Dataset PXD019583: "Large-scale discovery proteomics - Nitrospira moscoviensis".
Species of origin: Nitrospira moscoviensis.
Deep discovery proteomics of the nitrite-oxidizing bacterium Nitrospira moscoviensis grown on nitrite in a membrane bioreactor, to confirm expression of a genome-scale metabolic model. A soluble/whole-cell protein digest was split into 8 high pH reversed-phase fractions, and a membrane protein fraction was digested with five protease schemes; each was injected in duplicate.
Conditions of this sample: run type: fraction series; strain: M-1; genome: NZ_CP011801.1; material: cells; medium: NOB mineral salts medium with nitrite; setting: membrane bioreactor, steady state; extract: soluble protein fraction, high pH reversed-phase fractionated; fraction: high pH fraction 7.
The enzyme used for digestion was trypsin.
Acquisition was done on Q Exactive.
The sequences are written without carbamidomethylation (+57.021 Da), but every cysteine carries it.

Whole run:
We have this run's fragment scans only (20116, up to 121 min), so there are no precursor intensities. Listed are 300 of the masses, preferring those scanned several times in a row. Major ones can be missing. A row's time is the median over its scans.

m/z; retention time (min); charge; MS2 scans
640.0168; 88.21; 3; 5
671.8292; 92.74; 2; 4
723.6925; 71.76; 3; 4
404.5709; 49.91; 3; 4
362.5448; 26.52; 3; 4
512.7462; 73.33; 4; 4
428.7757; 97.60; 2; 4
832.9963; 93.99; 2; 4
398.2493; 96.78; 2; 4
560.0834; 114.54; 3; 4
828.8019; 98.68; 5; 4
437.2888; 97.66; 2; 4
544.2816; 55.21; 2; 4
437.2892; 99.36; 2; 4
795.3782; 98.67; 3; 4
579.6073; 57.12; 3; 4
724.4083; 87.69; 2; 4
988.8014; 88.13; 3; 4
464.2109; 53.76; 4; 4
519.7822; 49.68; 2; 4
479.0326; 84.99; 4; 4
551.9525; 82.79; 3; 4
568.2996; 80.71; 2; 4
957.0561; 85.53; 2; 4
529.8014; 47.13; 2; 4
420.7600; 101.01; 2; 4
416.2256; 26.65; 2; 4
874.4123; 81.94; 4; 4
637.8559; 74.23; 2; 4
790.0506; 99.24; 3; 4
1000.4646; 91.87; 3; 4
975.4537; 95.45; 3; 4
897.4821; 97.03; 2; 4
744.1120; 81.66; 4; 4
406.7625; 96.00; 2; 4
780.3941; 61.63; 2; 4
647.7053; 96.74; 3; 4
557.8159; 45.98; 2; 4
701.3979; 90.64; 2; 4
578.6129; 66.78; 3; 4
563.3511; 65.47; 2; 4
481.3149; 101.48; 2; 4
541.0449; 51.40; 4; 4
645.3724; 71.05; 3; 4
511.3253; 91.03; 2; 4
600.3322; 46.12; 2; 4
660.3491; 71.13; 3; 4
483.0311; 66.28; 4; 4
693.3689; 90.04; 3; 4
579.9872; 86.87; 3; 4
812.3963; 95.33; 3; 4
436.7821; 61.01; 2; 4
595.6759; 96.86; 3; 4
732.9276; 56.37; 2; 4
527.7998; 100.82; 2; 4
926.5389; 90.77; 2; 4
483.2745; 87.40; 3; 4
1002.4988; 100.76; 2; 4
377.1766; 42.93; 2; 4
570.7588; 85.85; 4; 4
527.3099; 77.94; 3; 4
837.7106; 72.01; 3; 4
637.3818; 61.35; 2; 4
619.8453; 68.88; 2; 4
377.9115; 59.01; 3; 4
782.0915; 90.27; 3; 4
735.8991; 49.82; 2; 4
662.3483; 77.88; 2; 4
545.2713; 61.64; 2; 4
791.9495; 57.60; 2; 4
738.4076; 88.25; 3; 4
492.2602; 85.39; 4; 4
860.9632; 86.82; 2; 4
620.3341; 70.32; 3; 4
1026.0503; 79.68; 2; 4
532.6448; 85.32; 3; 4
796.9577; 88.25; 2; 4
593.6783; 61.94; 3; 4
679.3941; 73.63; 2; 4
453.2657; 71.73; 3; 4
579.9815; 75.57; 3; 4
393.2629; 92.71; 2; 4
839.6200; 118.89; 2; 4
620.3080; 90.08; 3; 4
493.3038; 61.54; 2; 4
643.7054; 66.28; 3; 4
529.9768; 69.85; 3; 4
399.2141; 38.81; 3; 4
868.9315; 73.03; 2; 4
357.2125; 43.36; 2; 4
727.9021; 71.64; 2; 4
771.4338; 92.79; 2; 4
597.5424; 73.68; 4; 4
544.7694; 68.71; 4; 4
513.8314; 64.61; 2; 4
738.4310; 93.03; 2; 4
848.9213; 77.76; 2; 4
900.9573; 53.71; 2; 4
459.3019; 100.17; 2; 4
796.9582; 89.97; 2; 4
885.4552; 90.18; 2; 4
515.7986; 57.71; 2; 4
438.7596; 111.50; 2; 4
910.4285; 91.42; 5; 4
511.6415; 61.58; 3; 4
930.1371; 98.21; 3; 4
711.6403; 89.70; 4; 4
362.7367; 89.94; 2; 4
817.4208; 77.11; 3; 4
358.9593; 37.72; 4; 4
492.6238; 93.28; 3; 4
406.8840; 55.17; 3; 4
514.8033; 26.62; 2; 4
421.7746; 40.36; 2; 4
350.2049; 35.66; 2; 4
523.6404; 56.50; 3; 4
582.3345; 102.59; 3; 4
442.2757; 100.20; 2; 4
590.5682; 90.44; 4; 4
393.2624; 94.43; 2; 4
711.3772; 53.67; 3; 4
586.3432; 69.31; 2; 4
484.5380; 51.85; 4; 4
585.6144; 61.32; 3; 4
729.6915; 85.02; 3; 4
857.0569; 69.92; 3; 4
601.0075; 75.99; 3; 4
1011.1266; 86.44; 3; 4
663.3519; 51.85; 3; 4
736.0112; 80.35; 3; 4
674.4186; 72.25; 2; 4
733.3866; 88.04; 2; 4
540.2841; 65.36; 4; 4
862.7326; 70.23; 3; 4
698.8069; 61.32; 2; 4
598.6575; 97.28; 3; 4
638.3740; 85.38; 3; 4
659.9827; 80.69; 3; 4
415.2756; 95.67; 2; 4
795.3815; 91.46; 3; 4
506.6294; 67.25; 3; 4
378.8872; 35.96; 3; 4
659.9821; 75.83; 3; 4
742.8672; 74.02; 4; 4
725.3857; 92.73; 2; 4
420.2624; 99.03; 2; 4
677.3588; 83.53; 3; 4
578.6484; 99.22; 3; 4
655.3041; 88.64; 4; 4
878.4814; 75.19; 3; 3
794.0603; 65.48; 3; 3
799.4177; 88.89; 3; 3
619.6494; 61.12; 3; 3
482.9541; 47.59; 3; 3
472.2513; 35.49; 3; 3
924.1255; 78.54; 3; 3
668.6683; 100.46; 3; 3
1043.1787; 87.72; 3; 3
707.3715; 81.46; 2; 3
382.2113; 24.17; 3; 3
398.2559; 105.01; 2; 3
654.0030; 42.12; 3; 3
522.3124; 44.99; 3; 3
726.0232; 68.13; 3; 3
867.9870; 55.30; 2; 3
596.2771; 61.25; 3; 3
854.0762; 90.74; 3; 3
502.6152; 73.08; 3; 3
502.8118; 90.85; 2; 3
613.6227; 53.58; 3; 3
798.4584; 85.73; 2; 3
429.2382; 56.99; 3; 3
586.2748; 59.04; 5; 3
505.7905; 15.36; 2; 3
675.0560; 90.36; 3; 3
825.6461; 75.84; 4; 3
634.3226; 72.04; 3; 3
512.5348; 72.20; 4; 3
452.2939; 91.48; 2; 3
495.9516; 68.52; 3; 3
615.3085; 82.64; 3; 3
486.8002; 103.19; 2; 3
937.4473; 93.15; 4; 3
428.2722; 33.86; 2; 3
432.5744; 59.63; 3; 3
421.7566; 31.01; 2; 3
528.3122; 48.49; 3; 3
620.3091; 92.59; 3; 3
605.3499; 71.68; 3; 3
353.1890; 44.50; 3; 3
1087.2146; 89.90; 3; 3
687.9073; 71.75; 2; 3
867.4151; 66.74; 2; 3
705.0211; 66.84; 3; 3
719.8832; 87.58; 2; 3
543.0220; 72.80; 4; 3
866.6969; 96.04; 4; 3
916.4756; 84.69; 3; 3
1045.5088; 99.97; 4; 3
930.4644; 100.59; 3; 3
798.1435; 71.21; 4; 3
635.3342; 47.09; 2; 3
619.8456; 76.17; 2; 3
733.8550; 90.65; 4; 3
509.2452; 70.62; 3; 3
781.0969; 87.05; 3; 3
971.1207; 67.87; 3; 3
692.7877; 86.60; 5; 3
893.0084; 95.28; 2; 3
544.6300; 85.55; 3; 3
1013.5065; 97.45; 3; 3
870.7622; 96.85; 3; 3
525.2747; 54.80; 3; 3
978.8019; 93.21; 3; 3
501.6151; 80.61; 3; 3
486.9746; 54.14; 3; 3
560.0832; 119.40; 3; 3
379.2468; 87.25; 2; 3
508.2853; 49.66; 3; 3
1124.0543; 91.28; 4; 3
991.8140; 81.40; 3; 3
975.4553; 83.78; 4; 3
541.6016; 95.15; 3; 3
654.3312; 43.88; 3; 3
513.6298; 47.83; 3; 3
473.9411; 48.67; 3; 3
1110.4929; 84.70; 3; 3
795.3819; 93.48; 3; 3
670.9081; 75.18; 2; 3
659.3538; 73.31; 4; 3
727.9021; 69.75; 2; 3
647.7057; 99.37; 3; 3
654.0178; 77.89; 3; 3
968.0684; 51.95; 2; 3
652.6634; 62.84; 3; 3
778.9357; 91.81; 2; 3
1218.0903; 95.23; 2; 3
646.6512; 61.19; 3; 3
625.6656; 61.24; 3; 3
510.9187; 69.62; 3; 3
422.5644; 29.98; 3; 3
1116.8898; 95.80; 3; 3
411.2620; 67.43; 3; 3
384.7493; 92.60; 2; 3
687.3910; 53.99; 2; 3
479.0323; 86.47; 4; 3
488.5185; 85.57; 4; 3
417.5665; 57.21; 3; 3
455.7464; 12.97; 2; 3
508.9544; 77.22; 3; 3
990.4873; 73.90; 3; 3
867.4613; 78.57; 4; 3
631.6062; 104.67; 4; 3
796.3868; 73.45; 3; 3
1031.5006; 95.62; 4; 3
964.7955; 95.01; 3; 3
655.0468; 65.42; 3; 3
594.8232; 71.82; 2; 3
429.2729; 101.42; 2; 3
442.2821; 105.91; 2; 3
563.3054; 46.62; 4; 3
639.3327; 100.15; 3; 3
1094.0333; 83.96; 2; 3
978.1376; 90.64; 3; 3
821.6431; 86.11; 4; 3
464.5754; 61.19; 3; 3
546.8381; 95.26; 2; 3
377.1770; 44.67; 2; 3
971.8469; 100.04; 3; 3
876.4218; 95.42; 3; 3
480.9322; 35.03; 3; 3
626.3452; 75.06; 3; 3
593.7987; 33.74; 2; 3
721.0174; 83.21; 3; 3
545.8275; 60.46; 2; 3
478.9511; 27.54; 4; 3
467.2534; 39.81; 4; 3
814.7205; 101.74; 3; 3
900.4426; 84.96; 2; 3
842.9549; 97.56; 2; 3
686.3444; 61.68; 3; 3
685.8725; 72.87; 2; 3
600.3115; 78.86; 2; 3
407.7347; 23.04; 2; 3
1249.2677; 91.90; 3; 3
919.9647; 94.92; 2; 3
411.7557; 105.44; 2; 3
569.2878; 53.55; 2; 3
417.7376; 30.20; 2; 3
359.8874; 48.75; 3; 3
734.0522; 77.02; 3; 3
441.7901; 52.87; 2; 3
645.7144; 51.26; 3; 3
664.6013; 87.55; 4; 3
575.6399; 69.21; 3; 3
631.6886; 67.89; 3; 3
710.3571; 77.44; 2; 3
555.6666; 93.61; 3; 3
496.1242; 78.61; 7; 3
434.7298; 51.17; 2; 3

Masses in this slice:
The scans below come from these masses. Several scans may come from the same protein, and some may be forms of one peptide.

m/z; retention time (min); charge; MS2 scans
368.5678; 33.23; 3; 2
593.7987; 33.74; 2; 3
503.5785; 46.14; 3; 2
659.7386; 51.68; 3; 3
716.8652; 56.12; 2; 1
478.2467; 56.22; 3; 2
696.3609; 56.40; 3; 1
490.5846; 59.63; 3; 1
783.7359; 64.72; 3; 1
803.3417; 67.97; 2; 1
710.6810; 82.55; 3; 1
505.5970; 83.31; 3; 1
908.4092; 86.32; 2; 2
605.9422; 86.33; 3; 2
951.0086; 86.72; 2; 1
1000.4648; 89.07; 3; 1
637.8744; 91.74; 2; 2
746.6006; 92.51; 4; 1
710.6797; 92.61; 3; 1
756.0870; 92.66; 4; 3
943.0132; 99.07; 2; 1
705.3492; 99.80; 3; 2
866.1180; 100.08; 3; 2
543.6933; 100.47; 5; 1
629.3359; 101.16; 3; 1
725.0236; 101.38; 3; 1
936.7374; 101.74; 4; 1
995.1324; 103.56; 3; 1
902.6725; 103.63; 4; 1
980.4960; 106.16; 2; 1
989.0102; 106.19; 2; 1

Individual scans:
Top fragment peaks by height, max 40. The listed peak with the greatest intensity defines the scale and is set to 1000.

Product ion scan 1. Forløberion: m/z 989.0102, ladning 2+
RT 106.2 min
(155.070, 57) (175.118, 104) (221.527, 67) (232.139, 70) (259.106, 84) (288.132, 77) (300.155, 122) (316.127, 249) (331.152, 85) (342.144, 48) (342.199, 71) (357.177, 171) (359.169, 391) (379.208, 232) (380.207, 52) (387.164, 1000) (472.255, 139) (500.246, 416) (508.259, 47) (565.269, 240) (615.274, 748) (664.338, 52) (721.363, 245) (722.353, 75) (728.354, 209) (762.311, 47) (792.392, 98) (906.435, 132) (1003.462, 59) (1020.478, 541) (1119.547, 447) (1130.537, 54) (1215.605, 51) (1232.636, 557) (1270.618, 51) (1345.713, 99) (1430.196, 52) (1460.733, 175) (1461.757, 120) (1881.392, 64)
Fragment annotation:
* 175.118 = y1
* 232.139 = y2
* 379.208 = y3
* 565.269 = y5
* 664.338 = y6
* 721.363 = y7
* 792.392 = y8
* 906.435 = y9
* 1020.478 = y10
* 1119.547 = y11
* 1232.636 = y12
* 1345.713 = y13
* 1460.733 = y14
* 1003.462 = y10-NH3
* 1215.605 = y12-NH3
* 722.353 = y14-NH3^2
* 259.106 = b2-NH3
* 316.127 = b3-NH3
* 387.164 = b4-NH3
* 500.246 = b5-NH3
* 615.274 = b6-NH3
* 728.354 = b7-NH3
* 300.155 = ALD internal
* 342.199 = LDI internal
* 357.177 = GALD internal
Best match: QFGALDILVNNAGVGEFGR
Est. probability: 99%
Protein: 3-oxoacyl-[acyl-carrier-protein] reductase FabG (fabG, A0A0K2G7G5)

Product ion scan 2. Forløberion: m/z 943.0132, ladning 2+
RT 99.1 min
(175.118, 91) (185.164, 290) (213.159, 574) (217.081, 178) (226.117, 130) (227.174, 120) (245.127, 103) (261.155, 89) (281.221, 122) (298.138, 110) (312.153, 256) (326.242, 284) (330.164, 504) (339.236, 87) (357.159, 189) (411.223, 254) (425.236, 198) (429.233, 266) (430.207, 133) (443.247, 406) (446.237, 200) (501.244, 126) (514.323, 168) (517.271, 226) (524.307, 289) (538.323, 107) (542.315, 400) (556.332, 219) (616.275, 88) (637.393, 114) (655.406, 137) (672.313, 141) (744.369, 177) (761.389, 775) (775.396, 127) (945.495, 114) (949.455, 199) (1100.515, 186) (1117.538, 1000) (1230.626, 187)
Fragment annotation:
* 261.155 = y2
* 446.237 = y4
* 517.271 = y5
* 761.389 = y7
* 949.455 = y9
* 1117.538 = y11
* 1230.626 = y12
* 213.159 = b2
* 326.242 = b3
* 542.315 = b5
* 655.406 = b6
* 744.369 = y7-NH3
* 1100.515 = y11-NH3
* 524.307 = b5-H2O
* 637.393 = b6-H2O
* 185.164 = a2
* 514.323 = a5
* 217.081 = SE internal
* 226.117 = PAG internal
* 227.174 = LL internal
* 245.127 = PF internal
* 312.153 = LSE-H2O internal
* 330.164 = LSE internal
* 357.159 = PAGM internal
* 430.207 = PFAN internal
* 443.247 = LLSE internal
* 501.244 = PFANA internal
Best match: VLLSEILPAGMPFANANK
Est. probability: 99%
Protein: DNA-directed RNA polymerase subunit beta' (rpoC, A0A0K2G9J9)

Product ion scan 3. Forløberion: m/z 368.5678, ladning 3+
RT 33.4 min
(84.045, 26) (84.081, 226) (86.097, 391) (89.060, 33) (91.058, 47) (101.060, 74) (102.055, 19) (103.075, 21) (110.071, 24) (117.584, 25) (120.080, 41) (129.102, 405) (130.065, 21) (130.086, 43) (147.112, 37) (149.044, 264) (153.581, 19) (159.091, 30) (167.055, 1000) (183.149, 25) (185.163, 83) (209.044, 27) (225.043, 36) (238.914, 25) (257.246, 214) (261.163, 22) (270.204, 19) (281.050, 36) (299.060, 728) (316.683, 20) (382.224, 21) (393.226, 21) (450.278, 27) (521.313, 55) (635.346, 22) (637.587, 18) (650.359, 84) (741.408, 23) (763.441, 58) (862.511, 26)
Fragment annotation:
* 147.112 = y1
* 450.278 = y3
* 521.313 = y4
* 261.163 = y4^2
* 650.359 = y5
* 763.441 = y6
* 382.224 = y6^2
* 862.511 = y7
* 129.102 = y1-H2O
* 130.086 = y1-NH3
* 84.045 = Imm-E-H2O
* 84.081 = Imm-K-NH3
* 86.097 = Imm-L/I
* 102.055 = Imm-E
* 120.080 = Imm-F
Best match: LKVLEAFRK
Est. probability: 99%
Protein: DNA-directed RNA polymerase subunit beta' (rpoC, A0A0K2G9J9)

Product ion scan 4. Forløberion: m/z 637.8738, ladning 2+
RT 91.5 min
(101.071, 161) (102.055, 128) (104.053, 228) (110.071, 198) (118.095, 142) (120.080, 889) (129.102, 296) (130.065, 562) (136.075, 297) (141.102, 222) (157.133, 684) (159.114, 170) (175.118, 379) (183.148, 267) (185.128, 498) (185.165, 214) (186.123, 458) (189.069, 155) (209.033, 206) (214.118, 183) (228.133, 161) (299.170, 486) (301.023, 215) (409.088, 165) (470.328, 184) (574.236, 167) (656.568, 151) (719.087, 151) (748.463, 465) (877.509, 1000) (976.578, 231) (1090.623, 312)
Fragment annotation:
* 175.118 = y1
* 748.463 = y6
* 877.509 = y7
* 976.578 = y8
* 1090.623 = y9
* 185.128 = b2
* 299.170 = b3
* 157.133 = a2
* 186.123 = NV-CO internal
* 214.118 = NV internal
* 228.133 = LN internal
* 102.055 = Imm-E
* 120.080 = Imm-F
Best match: ALNVESFLIIR
Est. probability: 99%
Protein: Lipoprotein (NITMOv2_2289, A0A0K2GCM1)

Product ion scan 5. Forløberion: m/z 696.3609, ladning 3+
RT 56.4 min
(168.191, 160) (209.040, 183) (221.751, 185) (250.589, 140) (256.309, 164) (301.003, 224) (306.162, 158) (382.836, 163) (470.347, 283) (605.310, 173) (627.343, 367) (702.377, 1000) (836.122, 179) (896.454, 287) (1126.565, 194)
Fragment annotation:
* 702.377 = y7
* 627.343 = b5
* 896.454 = b8
Best match: VRIEEPGDTQFLPGSQVSK
Est. probability: 60%
Protein: DNA-directed RNA polymerase subunit beta' (rpoC, A0A0K2G9J9), if the peptide is right

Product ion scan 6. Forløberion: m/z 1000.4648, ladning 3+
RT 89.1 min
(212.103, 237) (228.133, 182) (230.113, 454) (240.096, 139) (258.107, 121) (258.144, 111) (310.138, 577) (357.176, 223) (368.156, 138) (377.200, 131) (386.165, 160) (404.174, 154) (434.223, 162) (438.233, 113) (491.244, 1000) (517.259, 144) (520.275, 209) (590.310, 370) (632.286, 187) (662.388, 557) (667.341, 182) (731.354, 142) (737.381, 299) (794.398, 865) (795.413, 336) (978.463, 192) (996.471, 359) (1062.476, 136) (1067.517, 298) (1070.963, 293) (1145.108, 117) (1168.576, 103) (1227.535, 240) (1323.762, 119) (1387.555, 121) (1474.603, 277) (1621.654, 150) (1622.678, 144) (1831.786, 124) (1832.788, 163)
Fragment annotation:
* 377.200 = y3
* 434.223 = y4
* 491.244 = y5
* 590.310 = y6
* 737.381 = y7
* 794.398 = y8
* 996.471 = y9
* 1067.517 = y10
* 1227.535 = y11
* 1387.555 = y12
* 1474.603 = y13
* 1621.654 = y14
* 1831.786 = y16
* 1070.963 = y19^2
* 404.174 = b4
* 517.259 = b5
* 632.286 = b6
* 731.354 = b7
* 1168.576 = b11
* 258.144 = y2-H2O
* 978.463 = y9-H2O
* 1062.476 = y19-NH3^2
* 258.107 = b3-H2O
* 386.165 = b4-H2O
* 212.103 = TQ-H2O internal
* 230.113 = TQ internal
* 310.138 = PPD internal
* 357.176 = QLD internal
* 438.233 = KPPD internal
* 520.275 = PPDPL internal
* 667.341 = PPDPLF internal
* 1832.788 = y16 M+1
Best match: SSTQLDVKPPDPLFSCCAW(ox)GFVGGTEK
Est. probability: 90%
Protein: Uncharacterized protein (NITMOv2_4476, A0A0K2GIT2)

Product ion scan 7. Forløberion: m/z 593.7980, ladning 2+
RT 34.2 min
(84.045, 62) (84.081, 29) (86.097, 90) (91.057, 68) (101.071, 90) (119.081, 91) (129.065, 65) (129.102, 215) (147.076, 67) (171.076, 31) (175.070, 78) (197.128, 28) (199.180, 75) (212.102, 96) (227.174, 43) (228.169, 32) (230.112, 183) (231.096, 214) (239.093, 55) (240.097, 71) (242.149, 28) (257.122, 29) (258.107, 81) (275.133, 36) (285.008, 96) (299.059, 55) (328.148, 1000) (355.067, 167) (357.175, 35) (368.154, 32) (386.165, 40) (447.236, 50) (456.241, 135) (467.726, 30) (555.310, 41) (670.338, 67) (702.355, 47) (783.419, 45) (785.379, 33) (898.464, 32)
Fragment annotation:
* 231.096 = y2
* 328.148 = y3
* 456.241 = y4
* 555.310 = y5
* 670.338 = y6
* 783.419 = y7
* 175.070 = b2
* 447.236 = y8-H2O^2
* 258.107 = b3-H2O
* 386.165 = b4-H2O
* 147.076 = a2
* 212.102 = TQ-H2O internal
* 228.169 = VK internal
* 230.112 = TQ internal
* 242.149 = QL internal
* 357.175 = QLD internal
* 84.045 = Imm-Q-NH3
* 84.081 = Imm-K-NH3
* 86.097 = Imm-L/I
* 101.071 = Imm-Q
Best match: SSTQLDVKPPD
Est. probability: 99%
Protein: Uncharacterized protein (NITMOv2_4476, A0A0K2GIT2)

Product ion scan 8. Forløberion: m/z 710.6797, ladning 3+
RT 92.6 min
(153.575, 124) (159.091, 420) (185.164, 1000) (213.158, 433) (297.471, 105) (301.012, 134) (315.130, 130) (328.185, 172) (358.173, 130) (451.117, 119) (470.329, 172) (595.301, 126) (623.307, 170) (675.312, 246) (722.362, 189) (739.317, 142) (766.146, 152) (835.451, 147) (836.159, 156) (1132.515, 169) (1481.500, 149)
Fragment annotation:
* 739.317 = y6
* 213.158 = b2
* 328.185 = b3
* 835.451 = b7
* 675.312 = y6-CH4SO
* 185.164 = a2
* 315.130 = ANE internal
* 159.091 = Imm-W
Best match: VIDIWAHVTEQVANEM(ox)MK
Est. probability: 30%
Runners-up: VIDIWAHVTEQVANEMM(ox)K (confidence 30%)
These differ only in where the modification sits.
Protein: DNA-directed RNA polymerase subunit beta' (rpoC, A0A0K2G9J9), if the peptide is right

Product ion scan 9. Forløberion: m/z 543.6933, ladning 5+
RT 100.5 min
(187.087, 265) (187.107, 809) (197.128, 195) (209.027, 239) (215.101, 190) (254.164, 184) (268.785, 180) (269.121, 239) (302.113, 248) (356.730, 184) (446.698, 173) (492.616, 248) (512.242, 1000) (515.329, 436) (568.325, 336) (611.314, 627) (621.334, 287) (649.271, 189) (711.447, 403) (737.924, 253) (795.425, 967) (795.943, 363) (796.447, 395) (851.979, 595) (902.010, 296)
Fragment annotation:
* 515.329 = y4
* 711.447 = y6
* 737.924 = y12^2
* 795.425 = y13^2
* 851.979 = y14^2
* 568.325 = y14^3
* 512.242 = b4
* 611.314 = b5
* 269.121 = b2-NH3
* 187.107 = DV-CO internal
* 197.128 = PV internal
* 215.101 = DV internal
* 302.113 = WD internal
Best match: ERPEVWDVLDEVIREHPVLLNR with an M+1 precursor
Est. probability: 90%
Protein: DNA-directed RNA polymerase subunit beta' (rpoC, A0A0K2G9J9)

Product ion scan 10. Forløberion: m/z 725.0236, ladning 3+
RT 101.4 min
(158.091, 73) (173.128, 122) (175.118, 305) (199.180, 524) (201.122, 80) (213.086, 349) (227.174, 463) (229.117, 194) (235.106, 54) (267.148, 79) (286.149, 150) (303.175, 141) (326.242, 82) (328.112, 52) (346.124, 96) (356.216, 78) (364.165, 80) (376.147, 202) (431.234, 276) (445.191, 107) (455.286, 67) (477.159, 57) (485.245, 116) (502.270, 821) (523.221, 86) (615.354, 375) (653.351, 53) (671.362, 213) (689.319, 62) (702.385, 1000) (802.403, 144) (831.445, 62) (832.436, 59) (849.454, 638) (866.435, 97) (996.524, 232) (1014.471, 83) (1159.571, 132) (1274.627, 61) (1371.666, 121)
Fragment annotation:
* 175.118 = y1
* 303.175 = y2
* 431.234 = y3
* 502.270 = y4
* 615.354 = y5
* 702.385 = y6
* 849.454 = y7
* 996.524 = y8
* 1159.571 = y9
* 1274.627 = y10
* 1371.666 = y11
* 227.174 = b2
* 326.242 = b3
* 455.286 = b4
* 671.362 = b6
* 802.403 = b7
* 1014.471 = b9
* 158.091 = y1-NH3
* 286.149 = y2-NH3
* 485.245 = y4-NH3
* 831.445 = y7-H2O
* 832.436 = y7-NH3
* 653.351 = b6-H2O
* 199.180 = a2
* 173.128 = SI-CO internal
* 201.122 = SI internal
* 213.086 = PD internal
* 229.117 = VE internal
* 235.106 = FS internal
* 328.112 = ETD-H2O internal
* 346.124 = ETD internal
* 376.147 = PDY internal
* 445.191 = VETD internal
* 477.159 = ETDM internal
Best match: IIVETDMPDYFFSIAQQR
Est. probability: 99%
Protein: Uncharacterized protein (NITMOv2_1981, A0A0K2GBS0)

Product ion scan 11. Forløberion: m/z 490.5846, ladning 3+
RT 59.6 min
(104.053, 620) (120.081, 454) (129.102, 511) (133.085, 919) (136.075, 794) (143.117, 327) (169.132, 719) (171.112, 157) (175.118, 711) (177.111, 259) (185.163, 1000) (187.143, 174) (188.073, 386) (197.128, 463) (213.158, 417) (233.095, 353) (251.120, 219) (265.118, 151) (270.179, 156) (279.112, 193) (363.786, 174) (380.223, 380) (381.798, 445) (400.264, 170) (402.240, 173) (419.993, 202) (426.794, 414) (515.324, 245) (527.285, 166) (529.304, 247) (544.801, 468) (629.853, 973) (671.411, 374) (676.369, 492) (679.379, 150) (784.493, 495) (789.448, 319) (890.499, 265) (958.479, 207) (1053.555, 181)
Fragment annotation:
* 175.118 = y1
* 400.264 = y3
* 529.304 = y4
* 676.369 = y5
* 789.448 = y6
* 890.499 = y7
* 1053.555 = y8
* 527.285 = y8^2
* 233.095 = a2
* 104.053 = Imm-M
* 120.081 = Imm-F
* 136.075 = Imm-Y
Best match: MEGVYTLFEKPR
Est. probability: 99%
Protein: DNA-directed RNA polymerase subunit beta' (rpoC, A0A0K2G9J9)

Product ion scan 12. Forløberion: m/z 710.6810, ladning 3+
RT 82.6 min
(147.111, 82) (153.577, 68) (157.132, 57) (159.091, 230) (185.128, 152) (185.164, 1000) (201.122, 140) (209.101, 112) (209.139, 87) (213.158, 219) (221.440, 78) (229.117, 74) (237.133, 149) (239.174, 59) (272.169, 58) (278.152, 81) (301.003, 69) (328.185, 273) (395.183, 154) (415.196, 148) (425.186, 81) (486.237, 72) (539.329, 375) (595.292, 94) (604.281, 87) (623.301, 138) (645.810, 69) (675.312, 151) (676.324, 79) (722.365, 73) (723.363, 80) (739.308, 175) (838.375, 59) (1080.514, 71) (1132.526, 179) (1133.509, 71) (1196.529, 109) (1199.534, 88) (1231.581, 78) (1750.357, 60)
Fragment annotation:
* 147.111 = y1
* 278.152 = y2
* 425.186 = y3
* 739.308 = y6
* 838.375 = y7
* 1196.529 = y10
* 213.158 = b2
* 328.185 = b3
* 675.312 = y6-CH4SO
* 1132.526 = y10-CH4SO
* 185.164 = a2
* 201.122 = VT internal
* 209.101 = AH internal
* 209.139 = HV-CO internal
* 229.117 = ID internal
* 237.133 = HV internal
* 395.183 = WAH internal
* 415.196 = DIW internal
* 159.091 = Imm-W
Best match: VIDIWAHVTEQVANEM(ox)MK
Est. probability: 85%
Runners-up: VIDIWAHVTEQVANEMM(ox)K (confidence 5%)
These differ only in where the modification sits.
Protein: DNA-directed RNA polymerase subunit beta' (rpoC, A0A0K2G9J9)

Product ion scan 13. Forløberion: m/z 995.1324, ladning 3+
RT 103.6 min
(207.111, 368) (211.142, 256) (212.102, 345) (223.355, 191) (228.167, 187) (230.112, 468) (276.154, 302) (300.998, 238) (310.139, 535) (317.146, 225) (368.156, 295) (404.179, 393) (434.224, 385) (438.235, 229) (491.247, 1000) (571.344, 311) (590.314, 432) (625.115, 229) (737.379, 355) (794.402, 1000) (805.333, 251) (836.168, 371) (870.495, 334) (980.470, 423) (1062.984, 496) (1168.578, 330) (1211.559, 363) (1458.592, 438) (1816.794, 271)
Against scan 6, this peptide measures about 16.00 Da lighter. Shared peaks include that scan's b4, b11, y4, y5, y6, y7 and y8. Shifted by that mass, divided by the ion's charge: that scan's y9 to 980.470, y11 to 1211.559, y13 to 1458.592, y19^2 to 1062.984.
Fragment annotation:
* 276.154 = y2
* 434.224 = y4
* 491.247 = y5
* 590.314 = y6
* 737.379 = y7
* 794.402 = y8
* 980.470 = y9
* 1211.559 = y11
* 1458.592 = y13
* 1062.984 = y19^2
* 404.179 = b4
* 1168.578 = b11
* 211.142 = PL internal
* 212.102 = TQ-H2O internal
* 230.112 = TQ internal
* 310.139 = PPD internal
* 317.146 = STQ internal
* 438.235 = KPPD internal
Best match: SSTQLDVKPPDPLFSCCAWGFVGGTEK
Est. probability: 90%
Protein: Uncharacterized protein (NITMOv2_4476, A0A0K2GIT2)

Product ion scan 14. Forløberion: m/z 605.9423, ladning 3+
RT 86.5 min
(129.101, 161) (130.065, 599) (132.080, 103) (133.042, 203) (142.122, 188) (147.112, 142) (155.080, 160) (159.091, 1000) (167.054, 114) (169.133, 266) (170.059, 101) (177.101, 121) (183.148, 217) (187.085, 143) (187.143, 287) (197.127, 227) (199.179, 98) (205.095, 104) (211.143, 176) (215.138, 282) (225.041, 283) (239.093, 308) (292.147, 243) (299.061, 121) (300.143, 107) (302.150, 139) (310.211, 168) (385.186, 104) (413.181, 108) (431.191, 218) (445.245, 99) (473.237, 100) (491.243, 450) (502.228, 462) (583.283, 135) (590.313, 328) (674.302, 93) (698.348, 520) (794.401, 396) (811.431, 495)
Against scan 13, the neutral mass is about 1167.57 Da lighter. Shared peaks include scan 13's y5, y6 and y8.
Fragment annotation:
* 147.112 = y1
* 491.243 = y5
* 590.313 = y6
* 794.401 = y8
* 211.143 = b2
* 445.245 = b4
* 129.101 = y1-H2O
* 473.237 = y5-H2O
* 183.148 = a2
* 133.042 = Imm-C(cam)
* 159.091 = Imm-W
Best match: PLFSCCAWGFVGGTEK
Est. probability: 90%
Protein: Uncharacterized protein (NITMOv2_4476, A0A0K2GIT2)

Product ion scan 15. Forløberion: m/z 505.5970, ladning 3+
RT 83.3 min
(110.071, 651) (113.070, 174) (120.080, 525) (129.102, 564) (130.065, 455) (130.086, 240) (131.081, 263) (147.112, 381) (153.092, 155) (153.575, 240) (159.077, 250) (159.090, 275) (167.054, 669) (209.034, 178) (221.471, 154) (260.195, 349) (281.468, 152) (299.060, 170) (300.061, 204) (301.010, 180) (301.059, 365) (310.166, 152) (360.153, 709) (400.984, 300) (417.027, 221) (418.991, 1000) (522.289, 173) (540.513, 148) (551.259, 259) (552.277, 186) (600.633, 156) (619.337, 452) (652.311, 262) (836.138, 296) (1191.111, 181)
Fragment annotation:
* 147.112 = y1
* 260.195 = y2
* 522.289 = y4
* 619.337 = y5
* 159.077 = b2
* 652.311 = b6
* 129.102 = y1-H2O
* 130.086 = y1-NH3
* 131.081 = a2
* 360.153 = PFD internal
* 110.071 = Imm-H
* 120.080 = Imm-F
* 159.090 = Imm-W
Best match: TGAWHVMLPFDLK
Est. probability: 99%
Protein: Uncharacterized protein (NITMOv2_1981, A0A0K2GBS0)

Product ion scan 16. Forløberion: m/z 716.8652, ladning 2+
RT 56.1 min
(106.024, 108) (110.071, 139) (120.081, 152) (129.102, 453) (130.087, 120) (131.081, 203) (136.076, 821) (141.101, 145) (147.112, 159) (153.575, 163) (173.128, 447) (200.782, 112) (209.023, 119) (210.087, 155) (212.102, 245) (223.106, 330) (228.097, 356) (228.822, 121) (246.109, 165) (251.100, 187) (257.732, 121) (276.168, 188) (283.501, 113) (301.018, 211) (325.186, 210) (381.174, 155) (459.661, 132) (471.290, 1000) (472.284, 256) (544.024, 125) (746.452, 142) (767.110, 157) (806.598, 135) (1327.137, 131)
Fragment annotation:
* 147.112 = y1
* 471.290 = y4
* 746.452 = y6
* 246.109 = b3
* 129.102 = y1-H2O
* 130.087 = y1-NH3
* 228.097 = b3-H2O
* 131.081 = a2
* 212.102 = PN internal
* 223.106 = SY-CO internal
* 251.100 = SY internal
* 276.168 = FK internal
* 325.186 = PNL internal
* 120.081 = Imm-F
* 136.076 = Imm-Y
Best match: ASSYMFFKPNLK
Est. probability: 90%
Protein: Lipoprotein (NITMOv2_2289, A0A0K2GCM1)

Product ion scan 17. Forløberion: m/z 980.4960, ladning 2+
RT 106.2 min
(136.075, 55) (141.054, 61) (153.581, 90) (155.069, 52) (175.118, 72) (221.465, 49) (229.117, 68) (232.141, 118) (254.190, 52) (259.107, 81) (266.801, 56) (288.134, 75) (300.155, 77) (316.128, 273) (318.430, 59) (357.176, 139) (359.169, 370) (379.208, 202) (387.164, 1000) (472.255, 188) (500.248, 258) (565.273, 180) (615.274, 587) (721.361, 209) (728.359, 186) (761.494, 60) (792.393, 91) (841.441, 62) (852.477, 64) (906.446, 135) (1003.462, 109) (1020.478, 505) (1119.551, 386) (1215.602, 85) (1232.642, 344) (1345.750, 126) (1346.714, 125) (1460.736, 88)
Against scan 1, this peptide measures about 17.03 Da lighter. Shared peaks include scan 1's y5, y7, y8, y9, y10, y11, y12 and y14.
Fragment annotation:
* 175.118 = y1
* 232.141 = y2
* 379.208 = y3
* 565.273 = y5
* 721.361 = y7
* 792.393 = y8
* 906.446 = y9
* 1020.478 = y10
* 1119.551 = y11
* 1232.642 = y12
* 1460.736 = y14
* 259.107 = b2
* 316.128 = b3
* 387.164 = b4
* 500.248 = b5
* 615.274 = b6
* 728.359 = b7
* 841.441 = b8
* 1003.462 = y10-NH3
* 1215.602 = y12-NH3
* 288.134 = a3
* 359.169 = a4
* 472.255 = a5
* 229.117 = LD internal
* 300.155 = ALD internal
* 357.176 = GALD internal
Best match: (pyro)-QFGALDILVNNAGVGEFGR
Est. probability: 99%
Protein: 3-oxoacyl-[acyl-carrier-protein] reductase FabG (fabG, A0A0K2G7G5)

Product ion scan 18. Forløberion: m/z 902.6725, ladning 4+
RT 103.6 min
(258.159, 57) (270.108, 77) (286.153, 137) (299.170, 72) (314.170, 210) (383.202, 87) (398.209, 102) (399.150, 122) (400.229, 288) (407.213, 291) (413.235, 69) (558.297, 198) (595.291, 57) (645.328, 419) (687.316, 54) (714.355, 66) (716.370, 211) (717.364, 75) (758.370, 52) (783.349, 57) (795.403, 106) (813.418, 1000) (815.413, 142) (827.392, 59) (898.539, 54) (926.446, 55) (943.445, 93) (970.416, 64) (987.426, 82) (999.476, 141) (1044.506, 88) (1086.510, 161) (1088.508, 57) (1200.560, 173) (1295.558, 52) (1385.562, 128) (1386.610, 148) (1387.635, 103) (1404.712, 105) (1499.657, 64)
Fragment annotation:
* 400.229 = y4
* 558.297 = y6
* 645.328 = y7
* 716.370 = y8
* 813.418 = y9
* 407.213 = y9^2
* 999.476 = y11
* 1086.510 = y12
* 1200.560 = y13
* 286.153 = b2
* 687.316 = b5
* 987.426 = b8
* 1385.562 = b12
* 383.202 = y4-NH3
* 795.403 = y9-H2O
* 398.209 = y9-H2O^2
* 258.159 = a2
* 270.108 = PDG internal
* 299.170 = GIQ internal
* 399.150 = PDGE internal
* 413.235 = GELL internal
Best match: VWSQWADNPDGELLFGIQYWNSGEPASGTPAGR with an M+2 precursor
Est. probability: 90%
Protein: Uncharacterized protein (NITMOv2_4476, A0A0K2GIT2)

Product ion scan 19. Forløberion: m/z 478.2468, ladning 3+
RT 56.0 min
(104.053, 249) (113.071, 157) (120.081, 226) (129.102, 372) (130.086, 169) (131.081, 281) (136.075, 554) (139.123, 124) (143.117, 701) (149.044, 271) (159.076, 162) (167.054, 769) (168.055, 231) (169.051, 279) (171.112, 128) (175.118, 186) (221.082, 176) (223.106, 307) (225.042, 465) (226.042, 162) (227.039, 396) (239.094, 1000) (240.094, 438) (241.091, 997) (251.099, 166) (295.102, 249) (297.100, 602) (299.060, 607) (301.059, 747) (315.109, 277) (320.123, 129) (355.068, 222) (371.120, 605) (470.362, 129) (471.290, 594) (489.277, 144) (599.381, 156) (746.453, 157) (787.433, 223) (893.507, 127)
Fragment annotation:
* 471.290 = y4
* 599.381 = y5
* 746.453 = y6
* 893.507 = y7
* 159.076 = b2
* 129.102 = y1-H2O
* 130.086 = y1-NH3
* 131.081 = a2
* 104.053 = Imm-M
* 120.081 = Imm-F
* 136.075 = Imm-Y
Best match: ASSYMFFKPNLK
Est. probability: 90%
Protein: Lipoprotein (NITMOv2_2289, A0A0K2GCM1)

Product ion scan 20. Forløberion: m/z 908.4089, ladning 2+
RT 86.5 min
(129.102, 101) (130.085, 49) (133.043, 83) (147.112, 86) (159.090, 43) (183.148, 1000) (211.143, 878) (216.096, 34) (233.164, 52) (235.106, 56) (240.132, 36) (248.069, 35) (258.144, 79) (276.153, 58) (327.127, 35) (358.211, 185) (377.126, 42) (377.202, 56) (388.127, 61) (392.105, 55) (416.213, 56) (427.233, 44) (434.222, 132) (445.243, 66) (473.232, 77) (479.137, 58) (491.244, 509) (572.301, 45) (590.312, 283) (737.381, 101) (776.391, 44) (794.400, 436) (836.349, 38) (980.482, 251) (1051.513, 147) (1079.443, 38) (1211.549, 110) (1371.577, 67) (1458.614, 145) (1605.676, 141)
The same neutral mass as scan 14, in a different charge state and at about the same time. Shared peaks include that scan's b2, b4, y1, y5, y6 and y8.
Fragment annotation:
* 147.112 = y1
* 276.153 = y2
* 377.202 = y3
* 434.222 = y4
* 491.244 = y5
* 590.312 = y6
* 737.381 = y7
* 794.400 = y8
* 980.482 = y9
* 1051.513 = y10
* 1211.549 = y11
* 1371.577 = y12
* 1458.614 = y13
* 1605.676 = y14
* 211.143 = b2
* 358.211 = b3
* 445.243 = b4
* 836.349 = b7
* 1079.443 = b9
* 129.102 = y1-H2O
* 130.085 = y1-NH3
* 258.144 = y2-H2O
* 416.213 = y4-H2O
* 473.232 = y5-H2O
* 572.301 = y6-H2O
* 776.391 = y8-H2O
* 427.233 = b4-H2O
* 183.148 = a2
* 216.096 = GGT internal
* 235.106 = FS internal
* 248.069 = SC internal
* 392.105 = CCA internal
* 479.137 = SCCA internal
* 133.043 = Imm-C(cam)
* 159.090 = Imm-W
Best match: PLFSCCAWGFVGGTEK
Est. probability: 99%
Protein: Uncharacterized protein (NITMOv2_4476, A0A0K2GIT2)

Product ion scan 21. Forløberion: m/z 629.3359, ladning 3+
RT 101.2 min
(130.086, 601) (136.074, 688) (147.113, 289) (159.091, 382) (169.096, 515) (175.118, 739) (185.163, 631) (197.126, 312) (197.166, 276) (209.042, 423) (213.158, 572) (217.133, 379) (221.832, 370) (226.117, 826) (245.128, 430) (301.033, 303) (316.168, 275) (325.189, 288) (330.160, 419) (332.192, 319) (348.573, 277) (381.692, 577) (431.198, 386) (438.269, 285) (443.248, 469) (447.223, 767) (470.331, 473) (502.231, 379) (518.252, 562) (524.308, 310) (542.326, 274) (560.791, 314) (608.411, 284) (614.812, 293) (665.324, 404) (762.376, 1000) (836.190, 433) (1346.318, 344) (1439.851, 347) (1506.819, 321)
Relative to scan 2, this peptide measures about 0.97 Da heavier. Recurring here: scan 2's b2. Shifted by that mass: scan 2's y5 to 518.252, y7 to 762.376.
Fragment annotation:
* 147.113 = y1
* 332.192 = y3
* 447.223 = y4
* 518.252 = y5
* 665.324 = y6
* 762.376 = y7
* 381.692 = y7^2
* 213.158 = b2
* 130.086 = y1-NH3
* 524.308 = b5-H2O
* 185.163 = a2
* 226.117 = PAG internal
* 443.248 = LLSE internal
* 502.231 = PFAN(deam)A internal
Best match: VLLSEILPAGMPFAN(deam)ANK
Est. probability: 85%
Runners-up: VLLSEILPAGMPFANAN(deam)K (confidence 5%)
These differ only in where the modification sits.
Protein: DNA-directed RNA polymerase subunit beta' (rpoC, A0A0K2G9J9)

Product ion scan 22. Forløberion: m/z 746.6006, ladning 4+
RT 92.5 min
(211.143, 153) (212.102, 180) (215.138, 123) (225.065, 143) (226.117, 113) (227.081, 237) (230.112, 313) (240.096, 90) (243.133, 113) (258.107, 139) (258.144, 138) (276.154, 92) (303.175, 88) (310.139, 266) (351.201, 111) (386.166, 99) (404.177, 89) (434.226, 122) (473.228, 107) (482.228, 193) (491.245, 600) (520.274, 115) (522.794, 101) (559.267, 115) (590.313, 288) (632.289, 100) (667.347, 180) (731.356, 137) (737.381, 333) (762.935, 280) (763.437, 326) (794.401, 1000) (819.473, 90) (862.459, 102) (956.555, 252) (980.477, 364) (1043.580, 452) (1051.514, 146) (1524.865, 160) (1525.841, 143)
The same neutral mass as scan 13, at another charge, but 11 min earlier. Shared peaks include that scan's b4, y2, y4, y5, y6, y7, y8 and y9.
Fragment annotation:
* 276.154 = y2
* 434.226 = y4
* 491.245 = y5
* 590.313 = y6
* 737.381 = y7
* 794.401 = y8
* 980.477 = y9
* 1051.514 = y10
* 404.177 = b4
* 632.289 = b6
* 731.356 = b7
* 258.144 = y2-H2O
* 482.228 = y9-NH3^2
* 258.107 = b3-H2O
* 386.166 = b4-H2O
* 211.143 = PL internal
* 212.102 = TQ-H2O internal
* 230.112 = TQ internal
* 310.139 = PPD internal
* 520.274 = PPDPL internal
* 667.347 = PPDPLF internal
Best match: SSTQLDVKPPDPLFSCCAWGFVGGTEK
Est. probability: 90%
Protein: Uncharacterized protein (NITMOv2_4476, A0A0K2GIT2)

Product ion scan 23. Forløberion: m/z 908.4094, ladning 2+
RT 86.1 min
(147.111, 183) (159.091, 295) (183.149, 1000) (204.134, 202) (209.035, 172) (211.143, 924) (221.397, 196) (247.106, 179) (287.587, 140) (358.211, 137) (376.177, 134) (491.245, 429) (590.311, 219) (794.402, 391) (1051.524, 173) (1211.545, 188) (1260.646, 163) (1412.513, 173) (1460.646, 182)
Same neutral mass as scan 14, at another charge and at about the same time. Recurring here: that scan's b2, y1, y5, y6 and y8.
Fragment annotation:
* 147.111 = y1
* 491.245 = y5
* 590.311 = y6
* 794.402 = y8
* 1051.524 = y10
* 1211.545 = y11
* 211.143 = b2
* 358.211 = b3
* 183.149 = a2
* 159.091 = Imm-W
Best match: PLFSCCAWGFVGGTEK
Est. probability: 99%
Protein: Uncharacterized protein (NITMOv2_4476, A0A0K2GIT2)

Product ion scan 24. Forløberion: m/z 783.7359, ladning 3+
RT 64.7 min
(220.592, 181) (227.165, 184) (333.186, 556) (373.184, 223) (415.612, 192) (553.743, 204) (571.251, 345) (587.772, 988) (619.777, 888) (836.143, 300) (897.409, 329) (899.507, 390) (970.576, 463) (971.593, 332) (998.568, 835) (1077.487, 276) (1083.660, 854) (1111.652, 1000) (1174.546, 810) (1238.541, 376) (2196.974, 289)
Fragment annotation:
* 333.186 = y3
* 897.409 = y8
* 571.251 = y10^2
* 1238.541 = y11
* 619.777 = y11^2
* 899.507 = b8
* 998.568 = b9
* 1111.652 = b10
* 1077.487 = y10-CH4SO
* 1174.546 = y11-CH4SO
* 587.772 = y11-CH4SO^2
* 970.576 = a9
* 1083.660 = a10
Best match: VFRPQSIAVLPPM(ox)ASQYDSAR
Est. probability: 90%
Protein: Lipoprotein (NITMOv2_2289, A0A0K2GCM1)

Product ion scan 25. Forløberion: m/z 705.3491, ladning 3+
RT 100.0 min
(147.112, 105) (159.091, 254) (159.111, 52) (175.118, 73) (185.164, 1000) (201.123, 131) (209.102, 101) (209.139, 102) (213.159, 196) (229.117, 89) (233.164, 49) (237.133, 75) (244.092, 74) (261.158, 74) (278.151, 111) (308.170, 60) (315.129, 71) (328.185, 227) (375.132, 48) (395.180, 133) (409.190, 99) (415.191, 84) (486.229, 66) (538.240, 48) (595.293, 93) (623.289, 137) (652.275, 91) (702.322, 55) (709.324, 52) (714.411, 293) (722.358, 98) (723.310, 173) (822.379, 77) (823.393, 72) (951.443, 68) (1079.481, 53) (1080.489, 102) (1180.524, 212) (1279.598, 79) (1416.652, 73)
Relative to scan 12, this peptide measures about 16.00 Da lighter. The peaks in common include scan 12's b2, b3, y1 and y2. Shifted by that mass: that scan's y3 to 409.190, y6 to 723.310, y7 to 822.379, y10 to 1180.524.
Fragment annotation:
* 147.112 = y1
* 278.151 = y2
* 409.190 = y3
* 652.275 = y5
* 723.310 = y6
* 822.379 = y7
* 1079.481 = y9
* 1180.524 = y10
* 1279.598 = y11
* 1416.652 = y12
* 951.443 = y16^2
* 213.159 = b2
* 328.185 = b3
* 185.164 = a2
* 201.123 = VT internal
* 209.102 = AH internal
* 209.139 = HV-CO internal
* 229.117 = ID internal
* 237.133 = HV internal
* 244.092 = NE internal
* 308.170 = AHV internal
* 315.129 = ANE internal
* 375.132 = NEM internal
* 395.180 = WAH internal
* 486.229 = DIWA internal
* 159.091 = Imm-W
Best match: VIDIWAHVTEQVANEMMK
Est. probability: 99%
Protein: DNA-directed RNA polymerase subunit beta' (rpoC, A0A0K2G9J9)

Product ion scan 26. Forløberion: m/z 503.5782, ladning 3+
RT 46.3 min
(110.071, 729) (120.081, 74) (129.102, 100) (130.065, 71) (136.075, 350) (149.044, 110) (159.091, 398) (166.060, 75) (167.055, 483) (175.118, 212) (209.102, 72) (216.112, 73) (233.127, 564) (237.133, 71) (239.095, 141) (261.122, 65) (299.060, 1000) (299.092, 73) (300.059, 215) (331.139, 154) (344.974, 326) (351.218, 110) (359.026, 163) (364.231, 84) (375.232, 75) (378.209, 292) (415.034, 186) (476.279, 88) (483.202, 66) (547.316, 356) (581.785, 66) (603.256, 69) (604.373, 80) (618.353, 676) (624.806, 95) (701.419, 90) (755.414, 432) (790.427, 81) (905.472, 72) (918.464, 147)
Fragment annotation:
* 175.118 = y1
* 375.232 = y3
* 476.279 = y4
* 547.316 = y5
* 618.353 = y6
* 755.414 = y7
* 378.209 = y7^2
* 624.806 = y11^2
* 261.122 = b2
* 233.127 = a2
* 209.102 = HA internal
* 331.139 = SGW internal
* 110.071 = Imm-H
* 136.075 = Imm-Y
* 159.091 = Imm-W
Best match: PYSGWYHAATTVR
Est. probability: 99%
Protein: Uncharacterized protein (NITMOv2_4476, A0A0K2GIT2)

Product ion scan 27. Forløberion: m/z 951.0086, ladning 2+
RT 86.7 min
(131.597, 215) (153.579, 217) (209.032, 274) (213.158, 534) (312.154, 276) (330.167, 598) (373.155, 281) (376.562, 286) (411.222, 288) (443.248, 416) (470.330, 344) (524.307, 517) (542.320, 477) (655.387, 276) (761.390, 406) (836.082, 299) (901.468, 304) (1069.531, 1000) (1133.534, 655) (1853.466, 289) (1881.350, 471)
Against scan 2, this peptide measures about 15.99 Da heavier. Shared peaks include scan 2's b2, b5 and y7. Moved by the same mass: scan 2's y11 to 1133.534.
Fragment annotation:
* 761.390 = y7
* 1133.534 = y11
* 901.468 = y17^2
* 213.158 = b2
* 542.320 = b5
* 655.387 = b6
* 1069.531 = y11-CH4SO
* 524.307 = b5-H2O
* 312.154 = LSE-H2O internal
* 330.167 = LSE internal
* 373.155 = PAGM(ox) internal
* 443.248 = LLSE internal
Best match: VLLSEILPAGM(ox)PFANANK
Est. probability: 90%
Protein: DNA-directed RNA polymerase subunit beta' (rpoC, A0A0K2G9J9)

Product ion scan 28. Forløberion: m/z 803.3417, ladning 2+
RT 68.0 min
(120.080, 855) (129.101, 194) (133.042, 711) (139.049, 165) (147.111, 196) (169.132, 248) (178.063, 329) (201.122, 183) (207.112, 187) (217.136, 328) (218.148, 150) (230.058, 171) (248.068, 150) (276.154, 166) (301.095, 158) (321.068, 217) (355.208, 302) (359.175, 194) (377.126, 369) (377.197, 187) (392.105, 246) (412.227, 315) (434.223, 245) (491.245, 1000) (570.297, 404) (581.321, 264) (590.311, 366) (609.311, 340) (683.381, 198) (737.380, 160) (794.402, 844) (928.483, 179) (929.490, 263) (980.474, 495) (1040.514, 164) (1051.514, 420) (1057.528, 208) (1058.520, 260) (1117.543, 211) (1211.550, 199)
Compared with scan 20, this peptide measures about 210.13 Da lighter. The peaks in common include that scan's y4, y5, y6, y7, y8, y9, y10 and y11.
Fragment annotation:
* 147.111 = y1
* 276.154 = y2
* 377.197 = y3
* 434.223 = y4
* 491.245 = y5
* 590.311 = y6
* 737.380 = y7
* 794.402 = y8
* 980.474 = y9
* 1051.514 = y10
* 1211.550 = y11
* 129.101 = y1-H2O
* 377.126 = b3-H2O
* 207.112 = a2
* 230.058 = SC-H2O internal
* 248.068 = SC internal
* 321.068 = CC internal
* 392.105 = CCA internal
* 120.080 = Imm-F
* 133.042 = Imm-C(cam)
Best match: FSCCAWGFVGGTEK
Est. probability: 99%
Protein: Uncharacterized protein (NITMOv2_4476, A0A0K2GIT2)

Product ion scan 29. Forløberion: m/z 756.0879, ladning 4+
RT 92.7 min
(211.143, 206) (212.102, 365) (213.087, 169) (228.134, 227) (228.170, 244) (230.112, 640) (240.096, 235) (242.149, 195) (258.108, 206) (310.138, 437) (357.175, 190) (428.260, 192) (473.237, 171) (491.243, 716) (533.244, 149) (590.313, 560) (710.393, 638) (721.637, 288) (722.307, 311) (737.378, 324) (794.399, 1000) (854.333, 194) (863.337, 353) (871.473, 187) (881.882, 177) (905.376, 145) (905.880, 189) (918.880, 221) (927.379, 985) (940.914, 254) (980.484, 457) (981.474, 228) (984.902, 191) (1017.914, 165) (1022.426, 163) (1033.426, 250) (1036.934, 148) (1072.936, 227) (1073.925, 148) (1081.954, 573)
Fragment annotation:
* 491.243 = y5
* 590.313 = y6
* 737.378 = y7
* 794.399 = y8
* 980.484 = y9
* 984.902 = y17^2
* 1033.426 = y18^2
* 1081.954 = y19^2
* 473.237 = y5-H2O
* 1072.936 = y19-H2O^2
* 258.108 = b3-H2O
* 357.175 = QLD internal
Best match: SSTQLDVKPPDPLFSCCAWGFVGGTEK plus a calcium ion in place of two protons (+37.947 Da), site not determined
Est. probability: 40%
Protein: Uncharacterized protein (NITMOv2_4476, A0A0K2GIT2), if the peptide is right

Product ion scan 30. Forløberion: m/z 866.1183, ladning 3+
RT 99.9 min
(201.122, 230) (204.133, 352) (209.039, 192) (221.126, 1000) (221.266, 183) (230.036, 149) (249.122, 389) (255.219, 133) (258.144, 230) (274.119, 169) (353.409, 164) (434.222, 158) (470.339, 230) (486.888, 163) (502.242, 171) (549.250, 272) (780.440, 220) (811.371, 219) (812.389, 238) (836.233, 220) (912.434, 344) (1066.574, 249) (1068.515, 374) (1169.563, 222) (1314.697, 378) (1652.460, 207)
Fragment annotation:
* 204.133 = y2
* 434.222 = y4
* 549.250 = y5
* 811.371 = y7
* 912.434 = y8
* 1068.515 = y10
* 1169.563 = y11
* 249.122 = b2
* 1314.697 = b12
* 221.126 = a2
* 201.122 = SL internal
* 258.144 = TGV internal
Best match: TFSLDGRPLLVDLTGVTYVDTEGK
Est. probability: 90%
Protein: STAS domain-containing protein (NITMOv2_0023, A0A0K2G7B0)

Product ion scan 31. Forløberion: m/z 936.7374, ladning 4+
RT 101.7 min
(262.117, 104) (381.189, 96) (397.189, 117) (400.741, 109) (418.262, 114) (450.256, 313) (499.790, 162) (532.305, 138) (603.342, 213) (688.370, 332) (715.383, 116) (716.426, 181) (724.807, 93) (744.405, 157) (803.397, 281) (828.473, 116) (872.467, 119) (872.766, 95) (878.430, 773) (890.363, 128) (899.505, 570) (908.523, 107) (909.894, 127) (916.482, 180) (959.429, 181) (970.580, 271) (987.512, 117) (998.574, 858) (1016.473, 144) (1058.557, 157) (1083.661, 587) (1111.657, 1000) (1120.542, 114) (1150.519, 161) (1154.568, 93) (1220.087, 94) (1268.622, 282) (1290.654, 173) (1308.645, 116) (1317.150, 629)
Against scan 24, the neutral mass is about 1394.73 Da heavier. Shared peaks include scan 24's b8, b9 and b10. Shifted by that mass, divided by the ion's charge: scan 24's y10^2 to 1268.622 (y23^2 here), y11^2 to 1317.150 (y24^2 here).
Fragment annotation:
* 418.262 = y4
* 532.305 = y5
* 603.342 = y6
* 716.426 = y7
* 872.467 = y16^2
* 1154.568 = y21^2
* 1220.087 = y22^2
* 1268.622 = y23^2
* 1317.150 = y24^2
* 878.430 = y24^3
* 715.383 = b6
* 828.473 = b7
* 899.505 = b8
* 450.256 = b8^2
* 998.574 = b9
* 499.790 = b9^2
* 1111.657 = b10
* 970.580 = a9
* 1083.661 = a10
* 397.189 = PPMA internal
Best match: VFRPQSIAVLPPMASQYDSAREDIQEVIANSLAK
Est. probability: 90%
Protein: Lipoprotein (NITMOv2_2289, A0A0K2GCM1)

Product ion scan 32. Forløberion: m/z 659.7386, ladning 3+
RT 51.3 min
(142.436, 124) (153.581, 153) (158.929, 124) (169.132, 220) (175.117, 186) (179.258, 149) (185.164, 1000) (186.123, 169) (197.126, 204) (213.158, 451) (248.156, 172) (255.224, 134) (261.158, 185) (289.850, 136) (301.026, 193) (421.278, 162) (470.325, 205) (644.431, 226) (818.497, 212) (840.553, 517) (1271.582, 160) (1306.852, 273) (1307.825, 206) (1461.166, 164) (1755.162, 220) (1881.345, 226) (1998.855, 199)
Fragment annotation:
* 248.156 = y2
* 644.431 = y6
* 840.553 = y8
* 1306.852 = y13
* 818.497 = y17^2
* 213.158 = b2
* 185.164 = a2
* 169.132 = PV-CO internal
* 186.123 = GK internal
* 197.126 = PV internal
Best match: VLESGGKPALGKPVLLGITK
Est. probability: 90%
Protein: DNA-directed RNA polymerase subunit beta' (rpoC, A0A0K2G9J9)

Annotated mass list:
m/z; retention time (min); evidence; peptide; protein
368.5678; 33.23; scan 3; LKVLEAFRK; rpoC
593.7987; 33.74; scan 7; SSTQLDVKPPD; Uncharacterized protein (A0A0K2GIT2)
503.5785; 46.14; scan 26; PYSGWYHAATTVR; Uncharacterized protein (A0A0K2GIT2)
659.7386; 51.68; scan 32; VLESGGKPALGKPVLLGITK; rpoC
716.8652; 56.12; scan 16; ASSYMFFKPNLK; Lipoprotein (A0A0K2GCM1)
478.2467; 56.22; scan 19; ASSYMFFKPNLK; Lipoprotein (A0A0K2GCM1)
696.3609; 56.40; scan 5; VRIEEPGDTQFLPGSQVSK (uncertain); rpoC, if the peptide is right
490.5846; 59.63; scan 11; MEGVYTLFEKPR; rpoC
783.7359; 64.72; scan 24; VFRPQSIAVLPPM(ox)ASQYDSAR; Lipoprotein (A0A0K2GCM1)
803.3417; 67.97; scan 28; FSCCAWGFVGGTEK; Uncharacterized protein (A0A0K2GIT2)
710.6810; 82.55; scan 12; VIDIWAHVTEQVANEM(ox)MK (site uncertain); rpoC
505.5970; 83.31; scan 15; TGAWHVMLPFDLK; Uncharacterized protein (A0A0K2GBS0)
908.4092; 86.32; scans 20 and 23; PLFSCCAWGFVGGTEK; Uncharacterized protein (A0A0K2GIT2)
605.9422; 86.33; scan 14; PLFSCCAWGFVGGTEK; Uncharacterized protein (A0A0K2GIT2)
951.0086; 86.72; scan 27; VLLSEILPAGM(ox)PFANANK; rpoC
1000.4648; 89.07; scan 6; SSTQLDVKPPDPLFSCCAW(ox)GFVGGTEK; Uncharacterized protein (A0A0K2GIT2)
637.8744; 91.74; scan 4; ALNVESFLIIR; Lipoprotein (A0A0K2GCM1)
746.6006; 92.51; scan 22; SSTQLDVKPPDPLFSCCAWGFVGGTEK; Uncharacterized protein (A0A0K2GIT2)
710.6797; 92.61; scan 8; VIDIWAHVTEQVANEM(ox)MK (only a guess); rpoC, if the peptide is right
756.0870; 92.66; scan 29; SSTQLDVKPPDPLFSCCAWGFVGGTEK, carrying a calcium ion in place of two protons (+37.947 Da) at an undetermined site (only a guess); Uncharacterized protein (A0A0K2GIT2), if the peptide is right
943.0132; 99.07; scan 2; VLLSEILPAGMPFANANK; rpoC
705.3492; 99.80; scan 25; VIDIWAHVTEQVANEMMK; rpoC
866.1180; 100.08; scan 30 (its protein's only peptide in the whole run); TFSLDGRPLLVDLTGVTYVDTEGK; STAS domain-containing protein (A0A0K2G7B0) (rests on one peptide)
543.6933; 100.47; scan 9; ERPEVWDVLDEVIREHPVLLNR with an M+1 precursor; rpoC
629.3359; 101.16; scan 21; VLLSEILPAGMPFAN(deam)ANK (site uncertain); rpoC
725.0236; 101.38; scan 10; IIVETDMPDYFFSIAQQR; Uncharacterized protein (A0A0K2GBS0)
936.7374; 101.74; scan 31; VFRPQSIAVLPPMASQYDSAREDIQEVIANSLAK; Lipoprotein (A0A0K2GCM1)
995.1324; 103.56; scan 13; SSTQLDVKPPDPLFSCCAWGFVGGTEK; Uncharacterized protein (A0A0K2GIT2)
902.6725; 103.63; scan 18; VWSQWADNPDGELLFGIQYWNSGEPASGTPAGR with an M+2 precursor; Uncharacterized protein (A0A0K2GIT2)
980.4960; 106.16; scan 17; (pyro)-QFGALDILVNNAGVGEFGR; fabG
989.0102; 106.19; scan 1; QFGALDILVNNAGVGEFGR; fabG

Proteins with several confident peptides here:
- Scans 2, 3, 9, 11, 12, 21, 25, 27 and 32: 6 peptides of DNA-directed RNA polymerase subunit beta' (rpoC, A0A0K2G9J9). These scans cover residues 1-12, 222-230, 405-426, 565-582, 670-687 and 1281-1300 of its 1395 residues. Scans 5 and 8 may belong here too.
- Scans 4, 16, 19, 24 and 31: 4 peptides of Lipoprotein (NITMOv2_2289, A0A0K2GCM1). These scans cover residues 37-70, 121-131 and 171-182 of its 205 residues.
- Scans 6, 7, 13, 14, 18, 20, 22, 23, 26 and 28: 6 peptides of Uncharacterized protein (NITMOv2_4476, A0A0K2GIT2). These scans cover residues 57-116 and 119-131 of its 169 residues. Scan 29 may belong here too.
- Scans 10 and 15: 2 peptides of Uncharacterized protein (NITMOv2_1981, A0A0K2GBS0). These scans cover residues 127-144 and 195-207 of its 419 residues.